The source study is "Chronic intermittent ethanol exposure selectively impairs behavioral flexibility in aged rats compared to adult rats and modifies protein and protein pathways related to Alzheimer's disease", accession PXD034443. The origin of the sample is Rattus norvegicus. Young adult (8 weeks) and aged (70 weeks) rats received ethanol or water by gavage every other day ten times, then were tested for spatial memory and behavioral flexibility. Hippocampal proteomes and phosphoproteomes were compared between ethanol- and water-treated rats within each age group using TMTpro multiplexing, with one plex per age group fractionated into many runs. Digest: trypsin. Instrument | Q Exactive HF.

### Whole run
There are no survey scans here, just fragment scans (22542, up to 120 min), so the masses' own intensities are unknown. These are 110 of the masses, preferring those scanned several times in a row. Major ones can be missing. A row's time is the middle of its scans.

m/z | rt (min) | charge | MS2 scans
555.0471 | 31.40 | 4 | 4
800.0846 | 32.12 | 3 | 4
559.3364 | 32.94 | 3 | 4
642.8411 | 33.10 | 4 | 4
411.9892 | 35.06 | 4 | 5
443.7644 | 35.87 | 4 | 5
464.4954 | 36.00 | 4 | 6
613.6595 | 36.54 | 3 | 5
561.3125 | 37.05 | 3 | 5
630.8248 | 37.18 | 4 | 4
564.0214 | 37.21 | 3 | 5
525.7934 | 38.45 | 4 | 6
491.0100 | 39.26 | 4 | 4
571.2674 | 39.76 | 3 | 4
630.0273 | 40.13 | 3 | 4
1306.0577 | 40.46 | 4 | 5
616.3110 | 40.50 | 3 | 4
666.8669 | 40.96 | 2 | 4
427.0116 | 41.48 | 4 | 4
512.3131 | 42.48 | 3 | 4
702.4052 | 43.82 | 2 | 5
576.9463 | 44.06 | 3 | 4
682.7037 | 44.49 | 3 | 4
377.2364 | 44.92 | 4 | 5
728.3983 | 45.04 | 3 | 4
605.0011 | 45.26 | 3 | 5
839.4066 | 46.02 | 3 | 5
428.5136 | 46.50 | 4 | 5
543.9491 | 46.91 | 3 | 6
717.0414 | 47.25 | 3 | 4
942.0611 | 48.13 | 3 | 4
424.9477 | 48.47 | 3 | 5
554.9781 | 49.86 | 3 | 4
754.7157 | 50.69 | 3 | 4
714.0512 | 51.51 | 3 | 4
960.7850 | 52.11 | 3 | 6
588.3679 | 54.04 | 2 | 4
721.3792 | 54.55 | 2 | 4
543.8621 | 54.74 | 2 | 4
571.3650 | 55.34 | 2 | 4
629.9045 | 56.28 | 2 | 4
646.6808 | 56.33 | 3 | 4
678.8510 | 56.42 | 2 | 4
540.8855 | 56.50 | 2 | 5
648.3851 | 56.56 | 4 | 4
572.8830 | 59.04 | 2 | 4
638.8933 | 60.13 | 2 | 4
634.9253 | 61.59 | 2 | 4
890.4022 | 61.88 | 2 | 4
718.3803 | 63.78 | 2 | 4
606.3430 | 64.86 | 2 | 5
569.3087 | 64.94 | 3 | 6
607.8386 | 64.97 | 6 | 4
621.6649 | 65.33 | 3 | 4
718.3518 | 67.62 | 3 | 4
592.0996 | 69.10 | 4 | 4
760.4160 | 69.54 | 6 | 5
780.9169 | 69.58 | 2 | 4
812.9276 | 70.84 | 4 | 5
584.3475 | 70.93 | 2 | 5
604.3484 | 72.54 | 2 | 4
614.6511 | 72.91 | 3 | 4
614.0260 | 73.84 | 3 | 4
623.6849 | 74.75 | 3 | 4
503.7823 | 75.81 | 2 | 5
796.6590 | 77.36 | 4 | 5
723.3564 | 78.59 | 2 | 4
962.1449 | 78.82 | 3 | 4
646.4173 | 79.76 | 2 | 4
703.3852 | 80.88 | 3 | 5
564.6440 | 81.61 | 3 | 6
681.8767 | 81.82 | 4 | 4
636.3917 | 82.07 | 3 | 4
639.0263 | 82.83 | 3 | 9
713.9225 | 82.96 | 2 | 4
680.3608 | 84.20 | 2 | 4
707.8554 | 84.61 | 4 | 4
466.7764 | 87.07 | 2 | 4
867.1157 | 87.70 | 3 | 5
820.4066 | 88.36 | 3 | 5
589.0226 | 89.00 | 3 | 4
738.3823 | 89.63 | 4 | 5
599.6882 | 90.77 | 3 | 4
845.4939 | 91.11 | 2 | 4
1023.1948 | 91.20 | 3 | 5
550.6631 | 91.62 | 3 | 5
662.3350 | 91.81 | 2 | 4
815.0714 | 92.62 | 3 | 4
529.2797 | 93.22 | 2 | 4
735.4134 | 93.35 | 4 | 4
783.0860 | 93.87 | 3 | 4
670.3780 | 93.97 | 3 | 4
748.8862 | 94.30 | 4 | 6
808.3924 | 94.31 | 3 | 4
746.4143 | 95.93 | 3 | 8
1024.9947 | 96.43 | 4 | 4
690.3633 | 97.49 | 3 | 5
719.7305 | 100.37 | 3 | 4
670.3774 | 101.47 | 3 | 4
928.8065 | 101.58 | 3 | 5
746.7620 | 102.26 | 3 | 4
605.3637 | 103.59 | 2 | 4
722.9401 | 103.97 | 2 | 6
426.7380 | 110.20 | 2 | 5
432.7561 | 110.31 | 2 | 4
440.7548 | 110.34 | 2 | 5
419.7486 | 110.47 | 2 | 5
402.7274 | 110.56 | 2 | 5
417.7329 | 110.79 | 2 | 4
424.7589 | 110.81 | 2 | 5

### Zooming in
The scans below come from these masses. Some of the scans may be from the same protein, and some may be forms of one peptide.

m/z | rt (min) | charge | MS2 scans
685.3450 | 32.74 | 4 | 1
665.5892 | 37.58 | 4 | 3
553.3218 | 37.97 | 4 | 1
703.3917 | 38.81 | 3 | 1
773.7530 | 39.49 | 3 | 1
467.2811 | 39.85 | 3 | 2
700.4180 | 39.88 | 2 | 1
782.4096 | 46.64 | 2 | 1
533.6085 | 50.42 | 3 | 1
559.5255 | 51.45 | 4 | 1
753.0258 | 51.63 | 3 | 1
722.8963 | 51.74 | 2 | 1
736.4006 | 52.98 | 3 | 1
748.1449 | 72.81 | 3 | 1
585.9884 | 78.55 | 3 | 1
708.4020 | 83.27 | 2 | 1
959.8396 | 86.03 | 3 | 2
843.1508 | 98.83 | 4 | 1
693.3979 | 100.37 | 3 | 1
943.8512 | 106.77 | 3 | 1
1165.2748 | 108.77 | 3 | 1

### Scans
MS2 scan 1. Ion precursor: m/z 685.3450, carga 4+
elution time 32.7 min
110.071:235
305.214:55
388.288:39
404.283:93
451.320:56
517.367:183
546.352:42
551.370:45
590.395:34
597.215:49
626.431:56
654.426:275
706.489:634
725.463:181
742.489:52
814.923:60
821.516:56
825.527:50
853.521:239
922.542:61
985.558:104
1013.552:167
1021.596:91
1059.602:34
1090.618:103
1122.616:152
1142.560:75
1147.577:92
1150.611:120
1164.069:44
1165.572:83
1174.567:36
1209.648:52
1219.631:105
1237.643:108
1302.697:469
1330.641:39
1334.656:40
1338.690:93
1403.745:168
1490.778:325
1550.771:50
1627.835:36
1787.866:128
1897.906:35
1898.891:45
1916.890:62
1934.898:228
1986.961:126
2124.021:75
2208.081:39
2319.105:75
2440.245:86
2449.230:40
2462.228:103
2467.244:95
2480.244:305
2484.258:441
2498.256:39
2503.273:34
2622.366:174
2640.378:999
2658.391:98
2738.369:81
Ranked matches:
1. [+304.2071]-VLHAQC[+57.0215]HSTPDS[+79.9663]AEDVRK[+304.2071] - almost certain, 99%
Protein: Alpha-2-HS-glycoprotein (Ahsg, P24090)
Interpreted peaks: 451.320 is y1, 706.489 is y3, 821.516 is y4, 1021.596 is y6, 404.283 is b1, 517.367 is b2, 654.426 is b3, 725.463 is b4, 853.521 is b5, 1013.552 is b6, 1150.611 is b7, 1237.643 is b8, 1338.690 is b9, 1550.771 is b11, 590.395 is y2-NH3, 1090.618 is y7-H3PO4, 1302.697 is y9-H3PO4, 1403.745 is y10-H3PO4, 1490.778 is y11-H3PO4, 1627.835 is y12-H3PO4, 1787.866 is y13-H3PO4, 1986.961 is y15-H3PO4, 2124.021 is y16-H3PO4, 1219.631 is b8-H2O, 1934.898 is b15-H3PO4, 626.431 is a3, 825.527 is a5, 985.558 is a6, 1122.616 is a7, 1209.648 is a8, 2738.369 is precursor, 110.071 is immonium H, 305.214 is tag ion

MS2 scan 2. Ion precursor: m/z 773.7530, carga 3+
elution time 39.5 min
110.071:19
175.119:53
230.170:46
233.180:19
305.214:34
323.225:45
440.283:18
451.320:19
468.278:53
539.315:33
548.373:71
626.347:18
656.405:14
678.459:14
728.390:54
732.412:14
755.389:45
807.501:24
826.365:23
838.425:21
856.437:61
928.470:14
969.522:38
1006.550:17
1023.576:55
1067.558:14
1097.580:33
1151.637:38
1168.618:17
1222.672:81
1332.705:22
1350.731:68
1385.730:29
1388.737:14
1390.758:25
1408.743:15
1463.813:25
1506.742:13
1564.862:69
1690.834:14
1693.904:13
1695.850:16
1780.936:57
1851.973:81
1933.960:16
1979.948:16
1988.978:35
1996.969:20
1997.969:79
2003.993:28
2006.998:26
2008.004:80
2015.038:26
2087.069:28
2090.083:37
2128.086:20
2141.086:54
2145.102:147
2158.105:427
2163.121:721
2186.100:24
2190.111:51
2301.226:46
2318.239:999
Ranked matches:
1. [+304.2071]-YASETLQAQSEEAK[+304.2071]R - almost certain, 99%
Protein: Pre-mRNA-splicing factor ISY1 homolog (Isy1, Q6AYB3)
Interpreted peaks: 175.119 is y1, 678.459 is y3, 807.501 is y4, 1023.576 is y6, 1151.637 is y7, 1222.672 is y8, 1350.731 is y9, 1463.813 is y10, 732.412 is y10(2+), 1564.862 is y11, 1693.904 is y12, 1780.936 is y13, 1851.973 is y14, 468.278 is b1, 539.315 is b2, 626.347 is b3, 755.389 is b4, 856.437 is b5, 969.522 is b6, 1097.580 is b7, 1168.618 is b8, 1006.550 is y6-NH3, 838.425 is b5-H2O, 440.283 is a1, 305.214 is tag ion

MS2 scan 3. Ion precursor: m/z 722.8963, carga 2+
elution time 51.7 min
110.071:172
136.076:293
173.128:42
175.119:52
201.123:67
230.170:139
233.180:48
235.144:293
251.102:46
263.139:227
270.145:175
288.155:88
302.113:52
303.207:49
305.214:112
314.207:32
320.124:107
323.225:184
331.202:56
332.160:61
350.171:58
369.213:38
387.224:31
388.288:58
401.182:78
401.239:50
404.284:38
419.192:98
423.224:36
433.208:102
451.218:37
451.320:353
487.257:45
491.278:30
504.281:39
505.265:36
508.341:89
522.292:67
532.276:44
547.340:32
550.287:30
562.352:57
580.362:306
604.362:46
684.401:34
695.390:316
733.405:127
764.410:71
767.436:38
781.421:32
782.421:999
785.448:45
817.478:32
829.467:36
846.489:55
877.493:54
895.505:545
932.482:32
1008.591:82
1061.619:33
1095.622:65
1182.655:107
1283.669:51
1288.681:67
Ranked matches:
1. VYSSLLSDEK[+304.2071] - almost certain, 99%
Protein: Ubiquitin-protein ligase E3A (Ube3a, A0ABK0L068)
Interpreted peaks: 451.320 is y1, 580.362 is y2, 695.390 is y3, 782.421 is y4, 895.505 is y5, 1008.591 is y6, 1095.622 is y7, 1182.655 is y8, 263.139 is b2, 350.171 is b3, 550.287 is b5, 562.352 is y2-H2O, 764.410 is y4-H2O, 877.493 is y5-H2O, 332.160 is b3-H2O, 419.192 is b4-H2O, 532.276 is b5-H2O, 235.144 is a2, 522.292 is a5, 173.128 is internal-SL-CO, 201.123 is internal-SL, 251.102 is internal-YS, 270.145 is internal-SSL-H2O, 288.155 is internal-SSL, 314.207 is internal-SLL, 401.239 is internal-SSLL, 451.218 is internal-YSSL, 136.076 is immonium Y, 305.214 is tag ion

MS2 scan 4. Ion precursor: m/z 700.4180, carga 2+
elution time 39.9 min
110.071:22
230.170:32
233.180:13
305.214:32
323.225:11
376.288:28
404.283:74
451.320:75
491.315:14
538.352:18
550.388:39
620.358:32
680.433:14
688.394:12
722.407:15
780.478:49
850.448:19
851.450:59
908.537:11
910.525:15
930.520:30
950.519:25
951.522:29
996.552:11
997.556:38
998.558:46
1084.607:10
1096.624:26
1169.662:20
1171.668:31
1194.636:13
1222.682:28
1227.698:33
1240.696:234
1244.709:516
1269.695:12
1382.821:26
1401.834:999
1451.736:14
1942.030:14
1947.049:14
Ranked matches:
1. [+304.2071]-VSETEVK[+304.2071] - highly likely, 90%
Protein: Microtubule-associated protein 2 (Map2, P15146)
Interpreted peaks: 451.320 is y1, 550.388 is y2, 780.478 is y4, 996.552 is y6, 404.283 is b1, 491.315 is b2, 620.358 is b3, 850.448 is b5, 376.288 is a1, 305.214 is tag ion

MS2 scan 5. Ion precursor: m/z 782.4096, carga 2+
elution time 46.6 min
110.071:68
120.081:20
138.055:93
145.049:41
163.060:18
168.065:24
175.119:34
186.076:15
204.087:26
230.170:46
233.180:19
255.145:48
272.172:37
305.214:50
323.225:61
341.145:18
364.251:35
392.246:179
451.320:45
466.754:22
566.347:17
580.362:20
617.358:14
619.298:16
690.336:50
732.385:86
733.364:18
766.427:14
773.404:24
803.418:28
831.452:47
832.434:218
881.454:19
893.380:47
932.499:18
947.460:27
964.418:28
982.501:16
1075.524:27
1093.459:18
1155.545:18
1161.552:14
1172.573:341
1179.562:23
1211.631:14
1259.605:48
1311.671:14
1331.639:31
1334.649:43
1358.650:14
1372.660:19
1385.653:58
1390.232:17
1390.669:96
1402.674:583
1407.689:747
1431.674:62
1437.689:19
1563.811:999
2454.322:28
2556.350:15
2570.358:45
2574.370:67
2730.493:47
Ranked matches:
1. [+304.2071]-SPGADVTC[+57.0215]SLPR - almost certain, 99%
Protein: Autophagy related 2B (Atg2b, F1MAF8)
Interpreted peaks: 175.119 is y1, 272.172 is y2, 733.364 is y6, 832.434 is y7, 947.460 is y8, 1075.524 is y10, 1172.573 is y11, 392.246 is b1, 617.358 is b4, 732.385 is b5, 831.452 is b6, 932.499 is b7, 1179.562 is b9, 255.145 is y2-NH3, 1155.545 is y11-NH3, 1161.552 is b9-H2O, 364.251 is a1, 773.404 is precursor-H2O(2+), 1563.811 is precursor, 341.145 is internal-PGAD, 305.214 is tag ion

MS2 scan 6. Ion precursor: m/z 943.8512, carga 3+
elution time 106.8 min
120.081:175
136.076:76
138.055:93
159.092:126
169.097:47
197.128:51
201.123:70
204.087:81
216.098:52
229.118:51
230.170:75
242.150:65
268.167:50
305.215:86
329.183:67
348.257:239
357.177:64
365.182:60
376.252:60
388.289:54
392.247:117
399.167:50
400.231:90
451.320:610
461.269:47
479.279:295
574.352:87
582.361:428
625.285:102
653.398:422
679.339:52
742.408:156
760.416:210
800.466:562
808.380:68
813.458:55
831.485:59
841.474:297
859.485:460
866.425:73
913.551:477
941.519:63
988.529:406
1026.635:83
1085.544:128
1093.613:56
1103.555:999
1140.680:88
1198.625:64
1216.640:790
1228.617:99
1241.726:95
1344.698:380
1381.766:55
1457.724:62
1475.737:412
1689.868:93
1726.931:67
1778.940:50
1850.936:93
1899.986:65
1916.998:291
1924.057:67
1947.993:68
Ranked matches:
1. [+304.2071]-SSPPSVEDLQMLTNILFAMK[+304.2071] - almost certain, 99%
Protein: Fasciculation and elongation protein zeta-1 (Fez1, P97577)
Interpreted peaks: 451.320 is y1, 582.361 is y2, 653.398 is y3, 800.466 is y4, 913.551 is y5, 1026.635 is y6, 1140.680 is y7, 1241.726 is y8, 392.247 is b1, 479.279 is b2, 760.416 is b5, 859.485 is b6, 988.529 is b7, 1103.555 is b8, 1216.640 is b9, 1344.698 is b10, 1475.737 is b11, 1689.868 is b13, 1916.998 is b15, 461.269 is b2-H2O, 742.408 is b5-H2O, 841.474 is b6-H2O, 1085.544 is b8-H2O, 1198.625 is b9-H2O, 1457.724 is b11-H2O, 1899.986 is b15-NH3, 831.485 is a6, 201.123 is internal-VE-CO, 216.098 is internal-TN, 229.118 is internal-VE, 242.150 is internal-LQ, 329.183 is internal-LTN, 357.177 is internal-DLQ, 625.285 is internal-PPSVED, 120.081 is immonium F, 305.215 is tag ion

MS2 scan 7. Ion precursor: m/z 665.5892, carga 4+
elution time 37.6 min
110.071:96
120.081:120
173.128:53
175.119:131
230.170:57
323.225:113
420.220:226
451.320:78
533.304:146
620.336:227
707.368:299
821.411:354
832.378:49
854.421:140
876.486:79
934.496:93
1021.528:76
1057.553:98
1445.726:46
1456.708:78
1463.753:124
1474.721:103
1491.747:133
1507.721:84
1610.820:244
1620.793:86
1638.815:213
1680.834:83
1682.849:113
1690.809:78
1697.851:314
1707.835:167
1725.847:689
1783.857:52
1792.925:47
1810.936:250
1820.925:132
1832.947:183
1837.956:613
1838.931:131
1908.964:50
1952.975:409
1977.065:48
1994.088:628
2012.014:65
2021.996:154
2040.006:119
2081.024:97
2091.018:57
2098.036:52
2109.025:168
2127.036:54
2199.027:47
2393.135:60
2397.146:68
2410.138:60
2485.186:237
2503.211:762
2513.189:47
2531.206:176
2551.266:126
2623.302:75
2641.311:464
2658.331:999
Ranked matches:
1. [+304.2071]-RGVSGDREENSFSLNSSISSAR - almost certain, 99%
Protein: Microtubule-associated protein 2 (Map2, P15146)
Interpreted peaks: 175.119 is y1, 420.220 is y4, 533.304 is y5, 620.336 is y6, 707.368 is y7, 821.411 is y8, 934.496 is y9, 1021.528 is y10, 1783.857 is y16, 2199.027 is y21, 876.486 is b6, 1491.747 is b11, 1638.815 is b12, 1725.847 is b13, 1838.931 is b14, 1952.975 is b15, 2040.006 is b16, 2127.036 is b17, 1474.721 is b11-NH3, 1620.793 is b12-H2O, 1707.835 is b13-H2O, 854.421 is b13-H2O(2+), 1820.925 is b14-H2O, 2021.996 is b16-H2O, 2109.025 is b17-H2O, 2397.146 is b20-NH3, 1463.753 is a11, 1610.820 is a12, 1697.851 is a13, 1810.936 is a14, 2012.014 is a16, 120.081 is immonium F

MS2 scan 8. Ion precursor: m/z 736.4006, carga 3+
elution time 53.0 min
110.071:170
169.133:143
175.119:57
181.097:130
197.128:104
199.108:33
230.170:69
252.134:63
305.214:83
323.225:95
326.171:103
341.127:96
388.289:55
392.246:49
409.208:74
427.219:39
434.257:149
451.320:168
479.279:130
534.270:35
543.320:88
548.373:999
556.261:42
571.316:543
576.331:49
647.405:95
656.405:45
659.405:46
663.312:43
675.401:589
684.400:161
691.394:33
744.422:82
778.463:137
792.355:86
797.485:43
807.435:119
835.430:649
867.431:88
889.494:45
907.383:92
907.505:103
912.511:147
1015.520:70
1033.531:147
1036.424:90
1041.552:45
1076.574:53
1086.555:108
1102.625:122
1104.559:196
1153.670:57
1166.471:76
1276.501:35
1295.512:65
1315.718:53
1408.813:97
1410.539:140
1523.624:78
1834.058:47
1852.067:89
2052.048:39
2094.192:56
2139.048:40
Ranked matches:
1. [+304.2071]-SSPVC[+57.0215]PTAPVETEPK[+304.2071] - almost certain, 99%
Protein: Autophagy related 2B (Atg2b, F1MAF8)
Interpreted peaks: 451.320 is y1, 548.373 is y2, 778.463 is y4, 907.505 is y5, 392.246 is b1, 479.279 is b2, 576.331 is b3, 675.401 is b4, 835.430 is b5, 1033.531 is b7, 1104.559 is b8, 659.405 is y3-H2O, 889.494 is y5-H2O, 807.435 is y12-H2O(2+), 1015.520 is b7-H2O, 1086.555 is b8-H2O, 647.405 is a4, 1076.574 is a8, 169.133 is internal-PV-CO, 181.097 is internal-PT-H2O, 197.128 is internal-PV, 199.108 is internal-PT, 326.171 is internal-PVE, 427.219 is internal-PVET, 556.261 is internal-PVETE, 305.214 is tag ion
Likely also present: [+304.2071]-EHLLDEEEDEEEVMR, 3+, precursor 736.01. Ions: 175.119 is y1, 534.270 is y4, 571.316 is b2, 663.312 is y5, 684.400 is b3, 792.355 is y6, 797.485 is b4, 907.383 is y7, 912.511 is b5, 1036.424 is y8, 1041.552 is b6

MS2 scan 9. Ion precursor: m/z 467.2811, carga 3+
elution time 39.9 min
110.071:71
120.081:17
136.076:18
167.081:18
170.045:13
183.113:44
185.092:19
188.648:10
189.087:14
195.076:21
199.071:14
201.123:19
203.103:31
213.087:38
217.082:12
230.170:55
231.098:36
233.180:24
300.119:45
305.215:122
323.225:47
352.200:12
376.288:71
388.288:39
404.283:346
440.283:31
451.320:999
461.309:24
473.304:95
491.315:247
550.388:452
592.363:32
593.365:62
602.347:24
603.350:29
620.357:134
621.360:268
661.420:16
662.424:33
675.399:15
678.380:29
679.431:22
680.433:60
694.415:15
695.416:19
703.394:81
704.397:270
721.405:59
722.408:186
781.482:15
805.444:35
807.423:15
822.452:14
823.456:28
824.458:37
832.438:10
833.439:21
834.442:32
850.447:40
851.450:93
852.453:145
Same neutral mass as scan 4, in a different charge state and at about the same time. Recurring here: scan 4's b1, b2, b3, b5, y1 and y2.
Ranked matches:
1. [+304.2071]-VSETEVK[+304.2071] - almost certain, 99%
Protein: Microtubule-associated protein 2 (Map2, P15146)
Interpreted peaks: 451.320 is y1, 550.388 is y2, 679.431 is y3, 404.283 is b1, 491.315 is b2, 620.357 is b3, 721.405 is b4, 850.447 is b5, 661.420 is y3-H2O, 473.304 is b2-H2O, 602.347 is b3-H2O, 703.394 is b4-H2O, 832.438 is b5-H2O, 376.288 is a1, 592.363 is a3, 822.452 is a5, 189.087 is internal-SE-CO, 199.071 is internal-SE-H2O, 203.103 is internal-ET-CO, 213.087 is internal-ET-H2O, 217.082 is internal-SE, 231.098 is internal-ET, 305.215 is tag ion

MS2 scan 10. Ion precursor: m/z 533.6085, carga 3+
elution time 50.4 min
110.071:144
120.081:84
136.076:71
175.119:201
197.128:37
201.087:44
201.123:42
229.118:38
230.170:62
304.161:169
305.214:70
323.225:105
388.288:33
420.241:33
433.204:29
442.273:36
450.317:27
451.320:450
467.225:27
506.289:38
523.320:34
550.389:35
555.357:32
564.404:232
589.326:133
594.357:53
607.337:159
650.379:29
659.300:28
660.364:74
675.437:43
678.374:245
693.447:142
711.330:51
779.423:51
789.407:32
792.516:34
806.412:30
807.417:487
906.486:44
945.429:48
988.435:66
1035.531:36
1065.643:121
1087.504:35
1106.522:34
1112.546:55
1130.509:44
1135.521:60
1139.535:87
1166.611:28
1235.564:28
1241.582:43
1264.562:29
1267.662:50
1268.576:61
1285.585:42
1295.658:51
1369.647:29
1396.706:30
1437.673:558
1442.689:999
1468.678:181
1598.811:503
Ranked matches:
1. [+304.2071]-FAAPVQPEEER with a sodium ion in place of a proton (+21.982 Da) (unlocalised) - less likely, 35%
2. none of these - more likely than not, 65%
Protein: Microtubule-associated protein 2 (Map2, P15146), if the peptide is right
Interpreted peaks: 175.119 is y1, 304.161 is y2, 433.204 is y3, 523.320 is b2, 594.357 is b3, 1166.611 is b8, 1295.658 is b9, 988.435 is y8-NH3, 1130.509 is y10-NH3, 1267.662 is a9, 1598.811 is precursor, 120.081 is immonium F, 305.214 is tag ion

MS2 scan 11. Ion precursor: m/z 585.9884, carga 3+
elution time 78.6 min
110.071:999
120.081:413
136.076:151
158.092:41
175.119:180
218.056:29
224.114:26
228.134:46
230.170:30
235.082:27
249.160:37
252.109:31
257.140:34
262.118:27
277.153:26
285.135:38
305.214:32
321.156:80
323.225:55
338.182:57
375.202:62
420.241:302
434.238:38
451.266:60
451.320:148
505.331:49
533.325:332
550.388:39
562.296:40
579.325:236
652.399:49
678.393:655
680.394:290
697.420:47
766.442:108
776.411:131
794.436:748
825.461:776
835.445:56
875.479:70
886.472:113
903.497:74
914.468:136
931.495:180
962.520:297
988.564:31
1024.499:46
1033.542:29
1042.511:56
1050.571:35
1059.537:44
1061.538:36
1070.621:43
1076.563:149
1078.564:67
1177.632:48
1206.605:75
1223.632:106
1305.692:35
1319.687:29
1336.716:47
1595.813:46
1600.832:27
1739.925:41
Ranked matches:
1. [+304.2071]-DIFNHFVQLYR - almost certain, 99%
Protein: Zinc finger FYVE domain-containing protein (Zfyve9, A6JYW0)
Interpreted peaks: 175.119 is y1, 338.182 is y2, 451.266 is y3, 579.325 is y4, 678.393 is y5, 825.461 is y6, 962.520 is y7, 1076.563 is y8, 1223.632 is y9, 1336.716 is y10, 420.241 is b1, 533.325 is b2, 680.394 is b3, 794.436 is b4, 931.495 is b5, 1078.564 is b6, 1177.632 is b7, 1305.692 is b8, 158.092 is y1-NH3, 321.156 is y2-NH3, 434.238 is y3-NH3, 562.296 is y4-NH3, 1059.537 is y8-NH3, 1206.605 is y9-NH3, 1319.687 is y10-NH3, 914.468 is b5-NH3, 1061.538 is b6-NH3, 505.331 is a2, 652.399 is a3, 766.442 is a4, 903.497 is a5, 1050.571 is a6, 224.114 is internal-NH-CO, 228.134 is internal-VQ, 249.160 is internal-LY-CO, 252.109 is internal-NH, 257.140 is internal-HF-CO, 262.118 is internal-FN, 277.153 is internal-LY, 285.135 is internal-HF, 375.202 is internal-IFN, 110.071 is immonium H, 120.081 is immonium F, 136.076 is immonium Y, 305.214 is tag ion

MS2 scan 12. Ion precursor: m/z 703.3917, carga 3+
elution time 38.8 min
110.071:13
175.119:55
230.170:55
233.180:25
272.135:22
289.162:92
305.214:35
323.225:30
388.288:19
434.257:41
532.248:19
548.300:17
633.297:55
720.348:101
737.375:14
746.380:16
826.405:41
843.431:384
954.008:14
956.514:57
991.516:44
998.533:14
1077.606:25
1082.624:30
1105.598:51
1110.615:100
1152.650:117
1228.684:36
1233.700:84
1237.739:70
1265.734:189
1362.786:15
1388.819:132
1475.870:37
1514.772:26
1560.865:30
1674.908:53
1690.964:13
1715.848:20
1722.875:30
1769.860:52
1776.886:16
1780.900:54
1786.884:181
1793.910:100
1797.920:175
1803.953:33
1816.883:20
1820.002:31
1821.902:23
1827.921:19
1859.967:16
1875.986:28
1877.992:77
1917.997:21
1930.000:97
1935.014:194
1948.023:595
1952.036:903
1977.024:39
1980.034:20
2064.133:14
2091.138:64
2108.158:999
Ranked matches:
1. [+304.2071]-ENGDK[+304.2071]IPITNENR - almost certain, 99%
Protein: Ubiquitin-protein ligase E3A (Ube3a, A0ABK0L068)
Interpreted peaks: 175.119 is y1, 289.162 is y2, 532.248 is y4, 633.297 is y5, 746.380 is y6, 843.431 is y7, 956.514 is y8, 1388.819 is y9, 1560.865 is y11, 1674.908 is y12, 434.257 is b1, 548.300 is b2, 720.348 is b4, 1152.650 is b5, 1265.734 is b6, 1362.786 is b7, 1475.870 is b8, 1690.964 is b10, 1820.002 is b11, 272.135 is y2-NH3, 826.405 is y7-NH3, 1237.739 is a6, 2108.158 is precursor, 305.214 is tag ion

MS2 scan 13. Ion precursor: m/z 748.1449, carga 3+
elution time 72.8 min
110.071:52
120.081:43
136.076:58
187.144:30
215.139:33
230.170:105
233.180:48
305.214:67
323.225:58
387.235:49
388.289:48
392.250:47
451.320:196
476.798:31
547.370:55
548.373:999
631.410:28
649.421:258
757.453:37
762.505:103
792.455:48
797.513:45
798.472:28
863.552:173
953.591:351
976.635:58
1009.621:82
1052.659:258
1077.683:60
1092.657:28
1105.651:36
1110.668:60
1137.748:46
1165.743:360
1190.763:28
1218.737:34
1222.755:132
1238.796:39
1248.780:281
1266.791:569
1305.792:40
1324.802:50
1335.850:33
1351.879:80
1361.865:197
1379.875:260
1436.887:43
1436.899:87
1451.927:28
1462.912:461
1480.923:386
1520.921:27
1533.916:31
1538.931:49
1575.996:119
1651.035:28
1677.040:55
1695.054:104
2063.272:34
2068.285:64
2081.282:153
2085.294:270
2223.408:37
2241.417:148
Ranked matches:
1. [+304.2071]-TK[+304.2071]DVLTITLTPK[+304.2071] - almost certain, 99%
Protein: LOC367586 protein (LOC367586, Q5M7V3)
Interpreted peaks: 451.320 is y1, 548.373 is y2, 649.421 is y3, 762.505 is y4, 863.552 is y5, 976.635 is y6, 1077.683 is y7, 1190.763 is y8, 953.591 is b3, 1052.659 is b4, 1165.743 is b5, 1266.791 is b6, 1379.875 is b7, 1480.923 is b8, 797.513 is b9(2+), 1695.054 is b10, 631.410 is y3-H2O, 1248.780 is b6-H2O, 1361.865 is b7-H2O, 1462.912 is b8-H2O, 1575.996 is b9-H2O, 1677.040 is b10-H2O, 1137.748 is a5, 1238.796 is a6, 1351.879 is a7, 187.144 is internal-LT-CO, 215.139 is internal-LT, 305.214 is tag ion

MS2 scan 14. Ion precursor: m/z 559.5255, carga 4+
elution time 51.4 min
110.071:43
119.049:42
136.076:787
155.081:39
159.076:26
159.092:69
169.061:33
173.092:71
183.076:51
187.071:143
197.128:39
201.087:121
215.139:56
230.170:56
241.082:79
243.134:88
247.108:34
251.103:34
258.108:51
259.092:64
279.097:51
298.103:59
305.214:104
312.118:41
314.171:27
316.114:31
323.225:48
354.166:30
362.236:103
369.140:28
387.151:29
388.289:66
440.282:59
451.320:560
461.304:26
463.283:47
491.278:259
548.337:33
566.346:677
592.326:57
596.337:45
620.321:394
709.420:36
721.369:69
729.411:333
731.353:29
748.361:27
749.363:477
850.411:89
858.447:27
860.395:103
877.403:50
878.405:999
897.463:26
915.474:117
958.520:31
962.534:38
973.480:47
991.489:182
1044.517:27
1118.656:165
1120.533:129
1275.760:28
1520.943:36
Ranked matches:
1. [+304.2071]-GEEEEIEAEGEYDK[+304.2071] - almost certain, 99%
Protein: Microtubule-associated protein 2 (Map2, P15146)
Interpreted peaks: 451.320 is y1, 566.346 is y2, 729.411 is y3, 858.447 is y4, 915.474 is y5, 1044.517 is y6, 362.236 is b1, 491.278 is b2, 620.321 is b3, 749.363 is b4, 878.405 is b5, 991.489 is b6, 1120.533 is b7, 548.337 is y2-H2O, 897.463 is y5-H2O, 731.353 is b4-H2O, 860.395 is b5-H2O, 973.480 is b6-H2O, 463.283 is a2, 592.326 is a3, 721.369 is a4, 850.411 is a5, 159.076 is internal-EG-CO, 169.061 is internal-EG-H2O, 173.092 is internal-EA-CO, 183.076 is internal-EA-H2O, 187.071 is internal-EG, 201.087 is internal-EA, 215.139 is internal-EI-CO, 241.082 is internal-EE-H2O, 243.134 is internal-EI, 251.103 is internal-YD-CO, 258.108 is internal-AEG, 259.092 is internal-EE, 279.097 is internal-YD, 298.103 is internal-EGE-H2O, 314.171 is internal-IEA, 316.114 is internal-EGE, 387.151 is internal-EAEG, 136.076 is immonium Y, 305.214 is tag ion

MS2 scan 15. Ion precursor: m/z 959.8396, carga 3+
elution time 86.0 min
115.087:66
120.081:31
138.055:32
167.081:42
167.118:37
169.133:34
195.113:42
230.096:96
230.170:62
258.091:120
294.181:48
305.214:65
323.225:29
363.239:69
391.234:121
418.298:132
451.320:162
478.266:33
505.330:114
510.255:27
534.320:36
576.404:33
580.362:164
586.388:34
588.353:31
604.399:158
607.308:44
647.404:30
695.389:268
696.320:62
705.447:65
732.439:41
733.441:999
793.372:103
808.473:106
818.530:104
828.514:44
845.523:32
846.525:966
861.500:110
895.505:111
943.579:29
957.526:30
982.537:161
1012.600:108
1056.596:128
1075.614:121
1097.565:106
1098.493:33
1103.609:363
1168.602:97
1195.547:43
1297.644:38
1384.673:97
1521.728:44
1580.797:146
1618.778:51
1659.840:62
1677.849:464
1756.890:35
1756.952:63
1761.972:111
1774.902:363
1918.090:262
Ranked matches:
1. [+304.2071]-LSVEIPC[+57.0215]PPPVSEADSSIDEK[+304.2071] - almost certain, 99%
Protein: Microtubule-associated protein 2 (Map2, P15146)
Interpreted peaks: 451.320 is y1, 580.362 is y2, 695.389 is y3, 808.473 is y4, 895.505 is y5, 982.537 is y6, 1097.565 is y7, 1168.602 is y8, 1297.644 is y9, 1384.673 is y10, 1580.797 is y12, 1677.849 is y13, 1774.902 is y14, 418.298 is b1, 505.330 is b2, 604.399 is b3, 733.441 is b4, 846.525 is b5, 943.579 is b6, 1103.609 is b7, 1659.840 is y13-H2O, 1756.890 is y14-H2O, 586.388 is b3-H2O, 828.514 is b5-H2O, 576.404 is a3, 705.447 is a4, 818.530 is a5, 1075.614 is a7, 167.118 is internal-PP-CO, 195.113 is internal-PP, 230.096 is internal-PC[+57.0215]-CO, 258.091 is internal-PC[+57.0215], 294.181 is internal-PPV, 391.234 is internal-PPPV, 478.266 is internal-PPPVS, 510.255 is internal-PPVSE, 607.308 is internal-PPPVSE, 305.214 is tag ion

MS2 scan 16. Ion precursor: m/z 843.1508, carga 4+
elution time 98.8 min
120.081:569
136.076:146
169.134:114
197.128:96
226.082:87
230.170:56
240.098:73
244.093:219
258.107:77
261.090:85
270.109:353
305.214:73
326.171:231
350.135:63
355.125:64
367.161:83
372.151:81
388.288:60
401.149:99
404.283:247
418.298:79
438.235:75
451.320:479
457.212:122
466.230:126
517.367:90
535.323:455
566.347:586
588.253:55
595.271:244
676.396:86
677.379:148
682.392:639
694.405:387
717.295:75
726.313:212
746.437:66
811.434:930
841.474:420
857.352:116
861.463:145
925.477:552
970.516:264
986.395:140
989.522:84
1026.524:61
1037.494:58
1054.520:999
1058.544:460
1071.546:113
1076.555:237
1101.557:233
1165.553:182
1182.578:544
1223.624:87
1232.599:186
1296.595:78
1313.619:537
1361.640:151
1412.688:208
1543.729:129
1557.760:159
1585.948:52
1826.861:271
Ranked matches:
1. [+304.2071]-VMFENEQMVMPGDPVEMMEFQDK[+304.2071] - almost certain, 99%
Protein: Autophagy related 2B (Atg2b, F1MAF8)
Interpreted peaks: 451.320 is y1, 566.347 is y2, 694.405 is y3, 841.474 is y4, 970.516 is y5, 1101.557 is y6, 1232.599 is y7, 1361.640 is y8, 1557.760 is y10, 1826.861 is y13, 404.283 is b1, 535.323 is b2, 682.392 is b3, 811.434 is b4, 925.477 is b5, 1054.520 is b6, 1182.578 is b7, 1313.619 is b8, 1412.688 is b9, 1543.729 is b10, 676.396 is y3-H2O, 677.379 is y3-NH3, 1037.494 is b6-NH3, 1165.553 is b7-NH3, 1296.595 is b8-NH3, 1026.524 is a6, 169.134 is internal-PV-CO, 197.128 is internal-PV, 226.082 is internal-EN-H2O, 240.098 is internal-EQ-H2O, 244.093 is internal-EN, 258.107 is internal-EQ, 261.090 is internal-EM, 270.109 is internal-PGD, 326.171 is internal-PVE, 367.161 is internal-PGDP, 372.151 is internal-NEQ, 401.149 is internal-MPGD, 457.212 is internal-PVEM, 466.230 is internal-PGDPV, 588.253 is internal-PVEMM, 595.271 is internal-PGDPVE, 717.295 is internal-PVEMME, 120.081 is immonium F, 305.214 is tag ion

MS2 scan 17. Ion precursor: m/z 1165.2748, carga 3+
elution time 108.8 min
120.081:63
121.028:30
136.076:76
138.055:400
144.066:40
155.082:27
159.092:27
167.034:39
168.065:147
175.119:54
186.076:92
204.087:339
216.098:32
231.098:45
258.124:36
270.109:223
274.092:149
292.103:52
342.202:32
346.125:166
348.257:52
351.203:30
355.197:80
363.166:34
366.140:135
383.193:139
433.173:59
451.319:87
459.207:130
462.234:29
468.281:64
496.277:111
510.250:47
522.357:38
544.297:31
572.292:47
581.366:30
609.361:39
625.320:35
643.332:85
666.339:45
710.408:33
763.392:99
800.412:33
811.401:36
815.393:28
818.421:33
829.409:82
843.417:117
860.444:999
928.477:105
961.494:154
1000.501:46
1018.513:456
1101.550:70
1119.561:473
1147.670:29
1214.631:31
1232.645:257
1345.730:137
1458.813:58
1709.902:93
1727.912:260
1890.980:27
Ranked matches:
1. TEDLIAWVSQFVTLYPGDILLTGTPPGVGMFR - almost certain, 99%
Protein: Oxaloacetate tautomerase Fahd2a, mitochondrial (Fahd2a, B2RYW9)
Interpreted peaks: 175.119 is y1, 510.250 is y4, 666.339 is y6, 763.392 is y7, 860.444 is y8, 961.494 is y9, 1018.513 is y10, 1119.561 is y11, 1232.645 is y12, 1345.730 is y13, 1458.813 is y14, 1727.912 is y17, 1890.980 is y18, 231.098 is b2, 346.125 is b3, 459.207 is b4, 572.292 is b5, 643.332 is b6, 829.409 is b7, 928.477 is b8, 843.417 is y8-NH3, 1000.501 is y10-H2O, 1101.550 is y11-H2O, 1214.631 is y12-H2O, 1709.902 is y17-H2O, 625.320 is b6-H2O, 811.401 is b7-H2O, 544.297 is a5, 155.082 is internal-PG, 216.098 is internal-SQ, 258.124 is internal-AW, 270.109 is internal-PGD, 342.202 is internal-DLI, 351.203 is internal-PPGV, 363.166 is internal-SQF, 383.193 is internal-PGDI, 433.173 is internal-YPGD, 462.234 is internal-VSQF, 496.277 is internal-PGDIL, 609.361 is internal-PGDILL, 120.081 is immonium F, 136.076 is immonium Y, 159.092 is immonium W

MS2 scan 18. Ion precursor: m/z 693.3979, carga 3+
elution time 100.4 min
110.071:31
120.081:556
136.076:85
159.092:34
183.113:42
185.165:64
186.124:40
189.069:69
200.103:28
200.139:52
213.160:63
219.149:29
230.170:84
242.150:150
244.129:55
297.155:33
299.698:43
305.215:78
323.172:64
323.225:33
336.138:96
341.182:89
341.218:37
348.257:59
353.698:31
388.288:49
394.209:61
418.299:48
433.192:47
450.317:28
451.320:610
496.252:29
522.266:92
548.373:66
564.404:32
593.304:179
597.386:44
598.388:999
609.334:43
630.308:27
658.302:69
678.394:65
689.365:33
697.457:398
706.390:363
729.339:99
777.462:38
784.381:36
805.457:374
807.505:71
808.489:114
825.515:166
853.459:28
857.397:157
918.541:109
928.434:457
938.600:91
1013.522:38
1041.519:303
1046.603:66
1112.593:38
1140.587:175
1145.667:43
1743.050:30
Ranked matches:
1. MGFPPGAAQALVLQVFK[+304.2071] - almost certain, 99%
Protein: NudC domain containing 3 (Nudcd3, A0A8I6A4I4)
Interpreted peaks: 451.320 is y1, 598.388 is y2, 299.698 is y2(2+), 697.457 is y3, 825.515 is y4, 938.600 is y5, 1743.050 is y14, 189.069 is b2, 336.138 is b3, 433.192 is b4, 658.302 is b7, 729.339 is b8, 857.397 is b9, 928.434 is b10, 1041.519 is b11, 1140.587 is b12, 807.505 is y4-H2O, 808.489 is y4-NH3, 630.308 is a7, 1013.522 is a11, 1112.593 is a12, 185.165 is internal-LV-CO, 200.103 is internal-AQ, 213.160 is internal-LV, 242.150 is internal-LQ, 297.155 is internal-PGAA, 323.172 is internal-PPGA, 341.218 is internal-VLQ, 394.209 is internal-PPGAA, 496.252 is internal-PGAAQA, 522.266 is internal-PPGAAQ, 120.081 is immonium F, 305.215 is tag ion

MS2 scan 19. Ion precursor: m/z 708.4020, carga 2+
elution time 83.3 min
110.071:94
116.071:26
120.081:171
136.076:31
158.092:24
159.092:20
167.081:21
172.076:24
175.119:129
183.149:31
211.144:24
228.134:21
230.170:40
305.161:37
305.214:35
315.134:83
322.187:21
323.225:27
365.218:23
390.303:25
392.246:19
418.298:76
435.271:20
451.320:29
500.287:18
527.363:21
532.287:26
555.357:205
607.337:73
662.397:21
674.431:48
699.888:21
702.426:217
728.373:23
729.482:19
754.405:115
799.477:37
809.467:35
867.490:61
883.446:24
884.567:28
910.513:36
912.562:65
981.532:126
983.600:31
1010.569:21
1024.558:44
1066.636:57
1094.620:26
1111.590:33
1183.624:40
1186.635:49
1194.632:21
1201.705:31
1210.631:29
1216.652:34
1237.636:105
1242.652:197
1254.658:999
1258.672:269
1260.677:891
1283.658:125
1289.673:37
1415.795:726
Ranked matches:
1. [+304.2071]-SNTFLNIFR - almost certain, 99%
Protein: Metabotropic glutamate receptor 1 (Grm1, P23385)
Interpreted peaks: 175.119 is y1, 322.187 is y2, 435.271 is y3, 662.397 is y5, 809.467 is y6, 910.513 is y7, 1024.558 is y8, 392.246 is b1, 607.337 is b3, 754.405 is b4, 867.490 is b5, 981.532 is b6, 1094.620 is b7, 158.092 is y1-NH3, 305.161 is y2-NH3, 532.287 is y4-NH3, 699.888 is precursor-NH3(2+), 1415.795 is precursor, 120.081 is immonium F, 305.214 is tag ion

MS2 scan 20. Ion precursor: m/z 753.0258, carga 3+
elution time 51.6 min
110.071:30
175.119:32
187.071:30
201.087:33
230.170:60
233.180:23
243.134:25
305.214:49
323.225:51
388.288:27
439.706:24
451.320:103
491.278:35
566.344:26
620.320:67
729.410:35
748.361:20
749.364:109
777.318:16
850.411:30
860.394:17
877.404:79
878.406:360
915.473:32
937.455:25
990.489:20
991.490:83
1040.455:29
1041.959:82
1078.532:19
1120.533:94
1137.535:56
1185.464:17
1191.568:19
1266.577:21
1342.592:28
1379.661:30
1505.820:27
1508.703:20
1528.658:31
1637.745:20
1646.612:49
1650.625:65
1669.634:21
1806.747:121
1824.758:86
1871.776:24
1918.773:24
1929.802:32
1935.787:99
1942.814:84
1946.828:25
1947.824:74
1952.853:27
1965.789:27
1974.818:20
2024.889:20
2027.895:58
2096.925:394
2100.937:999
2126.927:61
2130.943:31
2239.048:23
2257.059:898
Against scan 14, this peptide measures about 21.98 Da heavier. Recurring here: scan 14's b4, b5, b6, b7, y1, y2, y3 and y5.
Ranked matches:
1. [+304.2071]-GEEEEIEAEGEYDK[+304.2071] plus a sodium ion in place of a proton (+21.982 Da), site not determined - highly likely, 90%
Protein: Microtubule-associated protein 2 (Map2, P15146)
Interpreted peaks: 451.320 is y1, 566.344 is y2, 729.410 is y3, 915.473 is y5, 1137.535 is y7, 1266.577 is y8, 1379.661 is y9, 1508.703 is y10, 1637.745 is y11, 491.278 is b2, 620.320 is b3, 749.364 is b4, 878.406 is b5, 991.490 is b6, 1120.533 is b7, 1191.568 is b8, 1342.592 is b9, 1528.658 is b11, 1806.747 is b13, 860.394 is b5-H2O, 850.411 is a5, 2257.059 is precursor, 305.214 is tag ion

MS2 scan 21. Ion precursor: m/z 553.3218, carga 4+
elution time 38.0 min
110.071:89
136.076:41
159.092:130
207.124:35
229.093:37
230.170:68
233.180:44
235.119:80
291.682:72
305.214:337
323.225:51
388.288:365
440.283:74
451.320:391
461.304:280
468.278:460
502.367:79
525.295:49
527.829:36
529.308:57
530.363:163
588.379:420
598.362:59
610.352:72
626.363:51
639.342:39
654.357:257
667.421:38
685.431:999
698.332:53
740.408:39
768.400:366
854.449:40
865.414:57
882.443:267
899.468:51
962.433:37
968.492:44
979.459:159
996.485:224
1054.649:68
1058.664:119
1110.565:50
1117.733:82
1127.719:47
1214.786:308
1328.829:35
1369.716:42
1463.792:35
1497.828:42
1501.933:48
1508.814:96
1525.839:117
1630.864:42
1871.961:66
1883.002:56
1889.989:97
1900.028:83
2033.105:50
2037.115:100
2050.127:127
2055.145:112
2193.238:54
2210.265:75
Ranked matches:
1. [+304.2071]-YWNNNPK[+304.2071]PHK[+304.2071] - almost certain, 99%
Protein: Immunoglobulin superfamily member 11 (Igsf11, Q5U2P2)
Interpreted peaks: 451.320 is y1, 588.379 is y2, 685.431 is y3, 1117.733 is y4, 1214.786 is y5, 1328.829 is y6, 468.278 is b1, 654.357 is b2, 768.400 is b3, 882.443 is b4, 996.485 is b5, 1525.839 is b7, 667.421 is y3-H2O, 865.414 is b4-NH3, 979.459 is b5-NH3, 1508.814 is b7-NH3, 440.283 is a1, 626.363 is a2, 740.408 is a3, 854.449 is a4, 968.492 is a5, 2210.265 is precursor, 207.124 is internal-PH-CO, 229.093 is internal-NN, 235.119 is internal-PH, 502.367 is internal-PK[+304.2071]-CO, 530.363 is internal-PK[+304.2071], 110.071 is immonium H, 136.076 is immonium Y, 159.092 is immonium W, 305.214 is tag ion

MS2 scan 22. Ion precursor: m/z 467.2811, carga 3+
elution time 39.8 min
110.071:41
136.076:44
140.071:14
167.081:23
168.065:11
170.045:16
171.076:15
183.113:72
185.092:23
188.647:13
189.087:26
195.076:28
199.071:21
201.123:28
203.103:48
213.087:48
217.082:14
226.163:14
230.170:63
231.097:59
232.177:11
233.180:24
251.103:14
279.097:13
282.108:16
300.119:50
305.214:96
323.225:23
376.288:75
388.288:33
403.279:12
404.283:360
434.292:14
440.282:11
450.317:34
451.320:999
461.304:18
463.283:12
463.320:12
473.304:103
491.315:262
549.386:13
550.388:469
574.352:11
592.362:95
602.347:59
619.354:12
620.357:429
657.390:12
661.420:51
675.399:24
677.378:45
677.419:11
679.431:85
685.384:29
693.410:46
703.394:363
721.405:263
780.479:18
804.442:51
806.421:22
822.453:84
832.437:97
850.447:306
The same precursor as scan 9 and at about the same time. Recurring here: that scan's b1, b2, b3, b4, b5, y1, y2 and y3.
Ranked matches:
1. [+304.2071]-VSETEVK[+304.2071] - almost certain, 99%
Protein: Microtubule-associated protein 2 (Map2, P15146)
Interpreted peaks: 451.320 is y1, 226.163 is y1(2+), 550.388 is y2, 679.431 is y3, 780.479 is y4, 404.283 is b1, 491.315 is b2, 620.357 is b3, 721.405 is b4, 850.447 is b5, 434.292 is y1-NH3, 661.420 is y3-H2O, 473.304 is b2-H2O, 602.347 is b3-H2O, 703.394 is b4-H2O, 832.437 is b5-H2O, 376.288 is a1, 463.320 is a2, 592.362 is a3, 693.410 is a4, 822.453 is a5, 189.087 is internal-SE-CO, 199.071 is internal-SE-H2O, 203.103 is internal-ET-CO, 213.087 is internal-ET-H2O, 217.082 is internal-SE, 231.097 is internal-ET, 305.214 is tag ion

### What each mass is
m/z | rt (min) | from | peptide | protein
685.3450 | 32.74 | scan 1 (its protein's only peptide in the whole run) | [+304.2071]-VLHAQC[+57.0215]HSTPDS[+79.9663]AEDVRK[+304.2071] | Ahsg (rests on one peptide)
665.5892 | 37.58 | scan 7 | [+304.2071]-RGVSGDREENSFSLNSSISSAR | Map2
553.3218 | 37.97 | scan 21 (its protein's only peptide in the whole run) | [+304.2071]-YWNNNPK[+304.2071]PHK[+304.2071] | Igsf11 (rests on one peptide)
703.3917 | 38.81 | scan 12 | [+304.2071]-ENGDK[+304.2071]IPITNENR | Ube3a
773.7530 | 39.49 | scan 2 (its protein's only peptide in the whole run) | [+304.2071]-YASETLQAQSEEAK[+304.2071]R | Isy1 (rests on one peptide)
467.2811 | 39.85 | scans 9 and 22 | [+304.2071]-VSETEVK[+304.2071] | Map2
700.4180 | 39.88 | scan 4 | [+304.2071]-VSETEVK[+304.2071] | Map2
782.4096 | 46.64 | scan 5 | [+304.2071]-SPGADVTC[+57.0215]SLPR | Atg2b
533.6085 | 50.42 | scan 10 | [+304.2071]-FAAPVQPEEER, carrying a sodium ion in place of a proton (+21.982 Da) at an undetermined site (only a guess) | Map2, if the peptide is right
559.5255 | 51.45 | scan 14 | [+304.2071]-GEEEEIEAEGEYDK[+304.2071] | Map2
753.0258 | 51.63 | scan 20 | [+304.2071]-GEEEEIEAEGEYDK[+304.2071], carrying a sodium ion in place of a proton (+21.982 Da) at an undetermined site | Map2
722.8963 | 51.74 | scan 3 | VYSSLLSDEK[+304.2071] | Ube3a
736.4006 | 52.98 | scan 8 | [+304.2071]-SSPVC[+57.0215]PTAPVETEPK[+304.2071] | Atg2b
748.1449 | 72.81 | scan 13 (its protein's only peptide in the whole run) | [+304.2071]-TK[+304.2071]DVLTITLTPK[+304.2071] | LOC367586 protein (Q5M7V3) (rests on one peptide)
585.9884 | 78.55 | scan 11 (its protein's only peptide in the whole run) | [+304.2071]-DIFNHFVQLYR | Zfyve9 (rests on one peptide)
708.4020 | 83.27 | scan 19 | [+304.2071]-SNTFLNIFR | Grm1
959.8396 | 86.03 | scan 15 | [+304.2071]-LSVEIPC[+57.0215]PPPVSEADSSIDEK[+304.2071] | Map2
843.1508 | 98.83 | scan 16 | [+304.2071]-VMFENEQMVMPGDPVEMMEFQDK[+304.2071] | Atg2b
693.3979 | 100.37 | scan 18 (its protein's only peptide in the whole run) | MGFPPGAAQALVLQVFK[+304.2071] | Nudcd3 (rests on one peptide)
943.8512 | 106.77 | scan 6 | [+304.2071]-SSPPSVEDLQMLTNILFAMK[+304.2071] | Fez1
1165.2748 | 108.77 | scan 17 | TEDLIAWVSQFVTLYPGDILLTGTPPGVGMFR | Fahd2a

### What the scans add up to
- Scans 3 and 12: 2 peptides of Ubiquitin-protein ligase E3A (Ube3a, A0ABK0L068). These scans cover residues 235-244 and 691-703 of its 868 residues.
- Scans 4, 7, 9, 14, 15, 20 and 22: 4 peptides of Microtubule-associated protein 2 (Map2, P15146). These scans cover residues 1112-1118, 1176-1196, 1241-1254 and 1559-1580 of its 1861 residues. Scan 10 may belong here too.
- Scans 5, 8 and 16: 3 peptides of Autophagy related 2B (Atg2b, F1MAF8). These scans cover residues 239-253, 905-927 and 1742-1753 of its 2076 residues.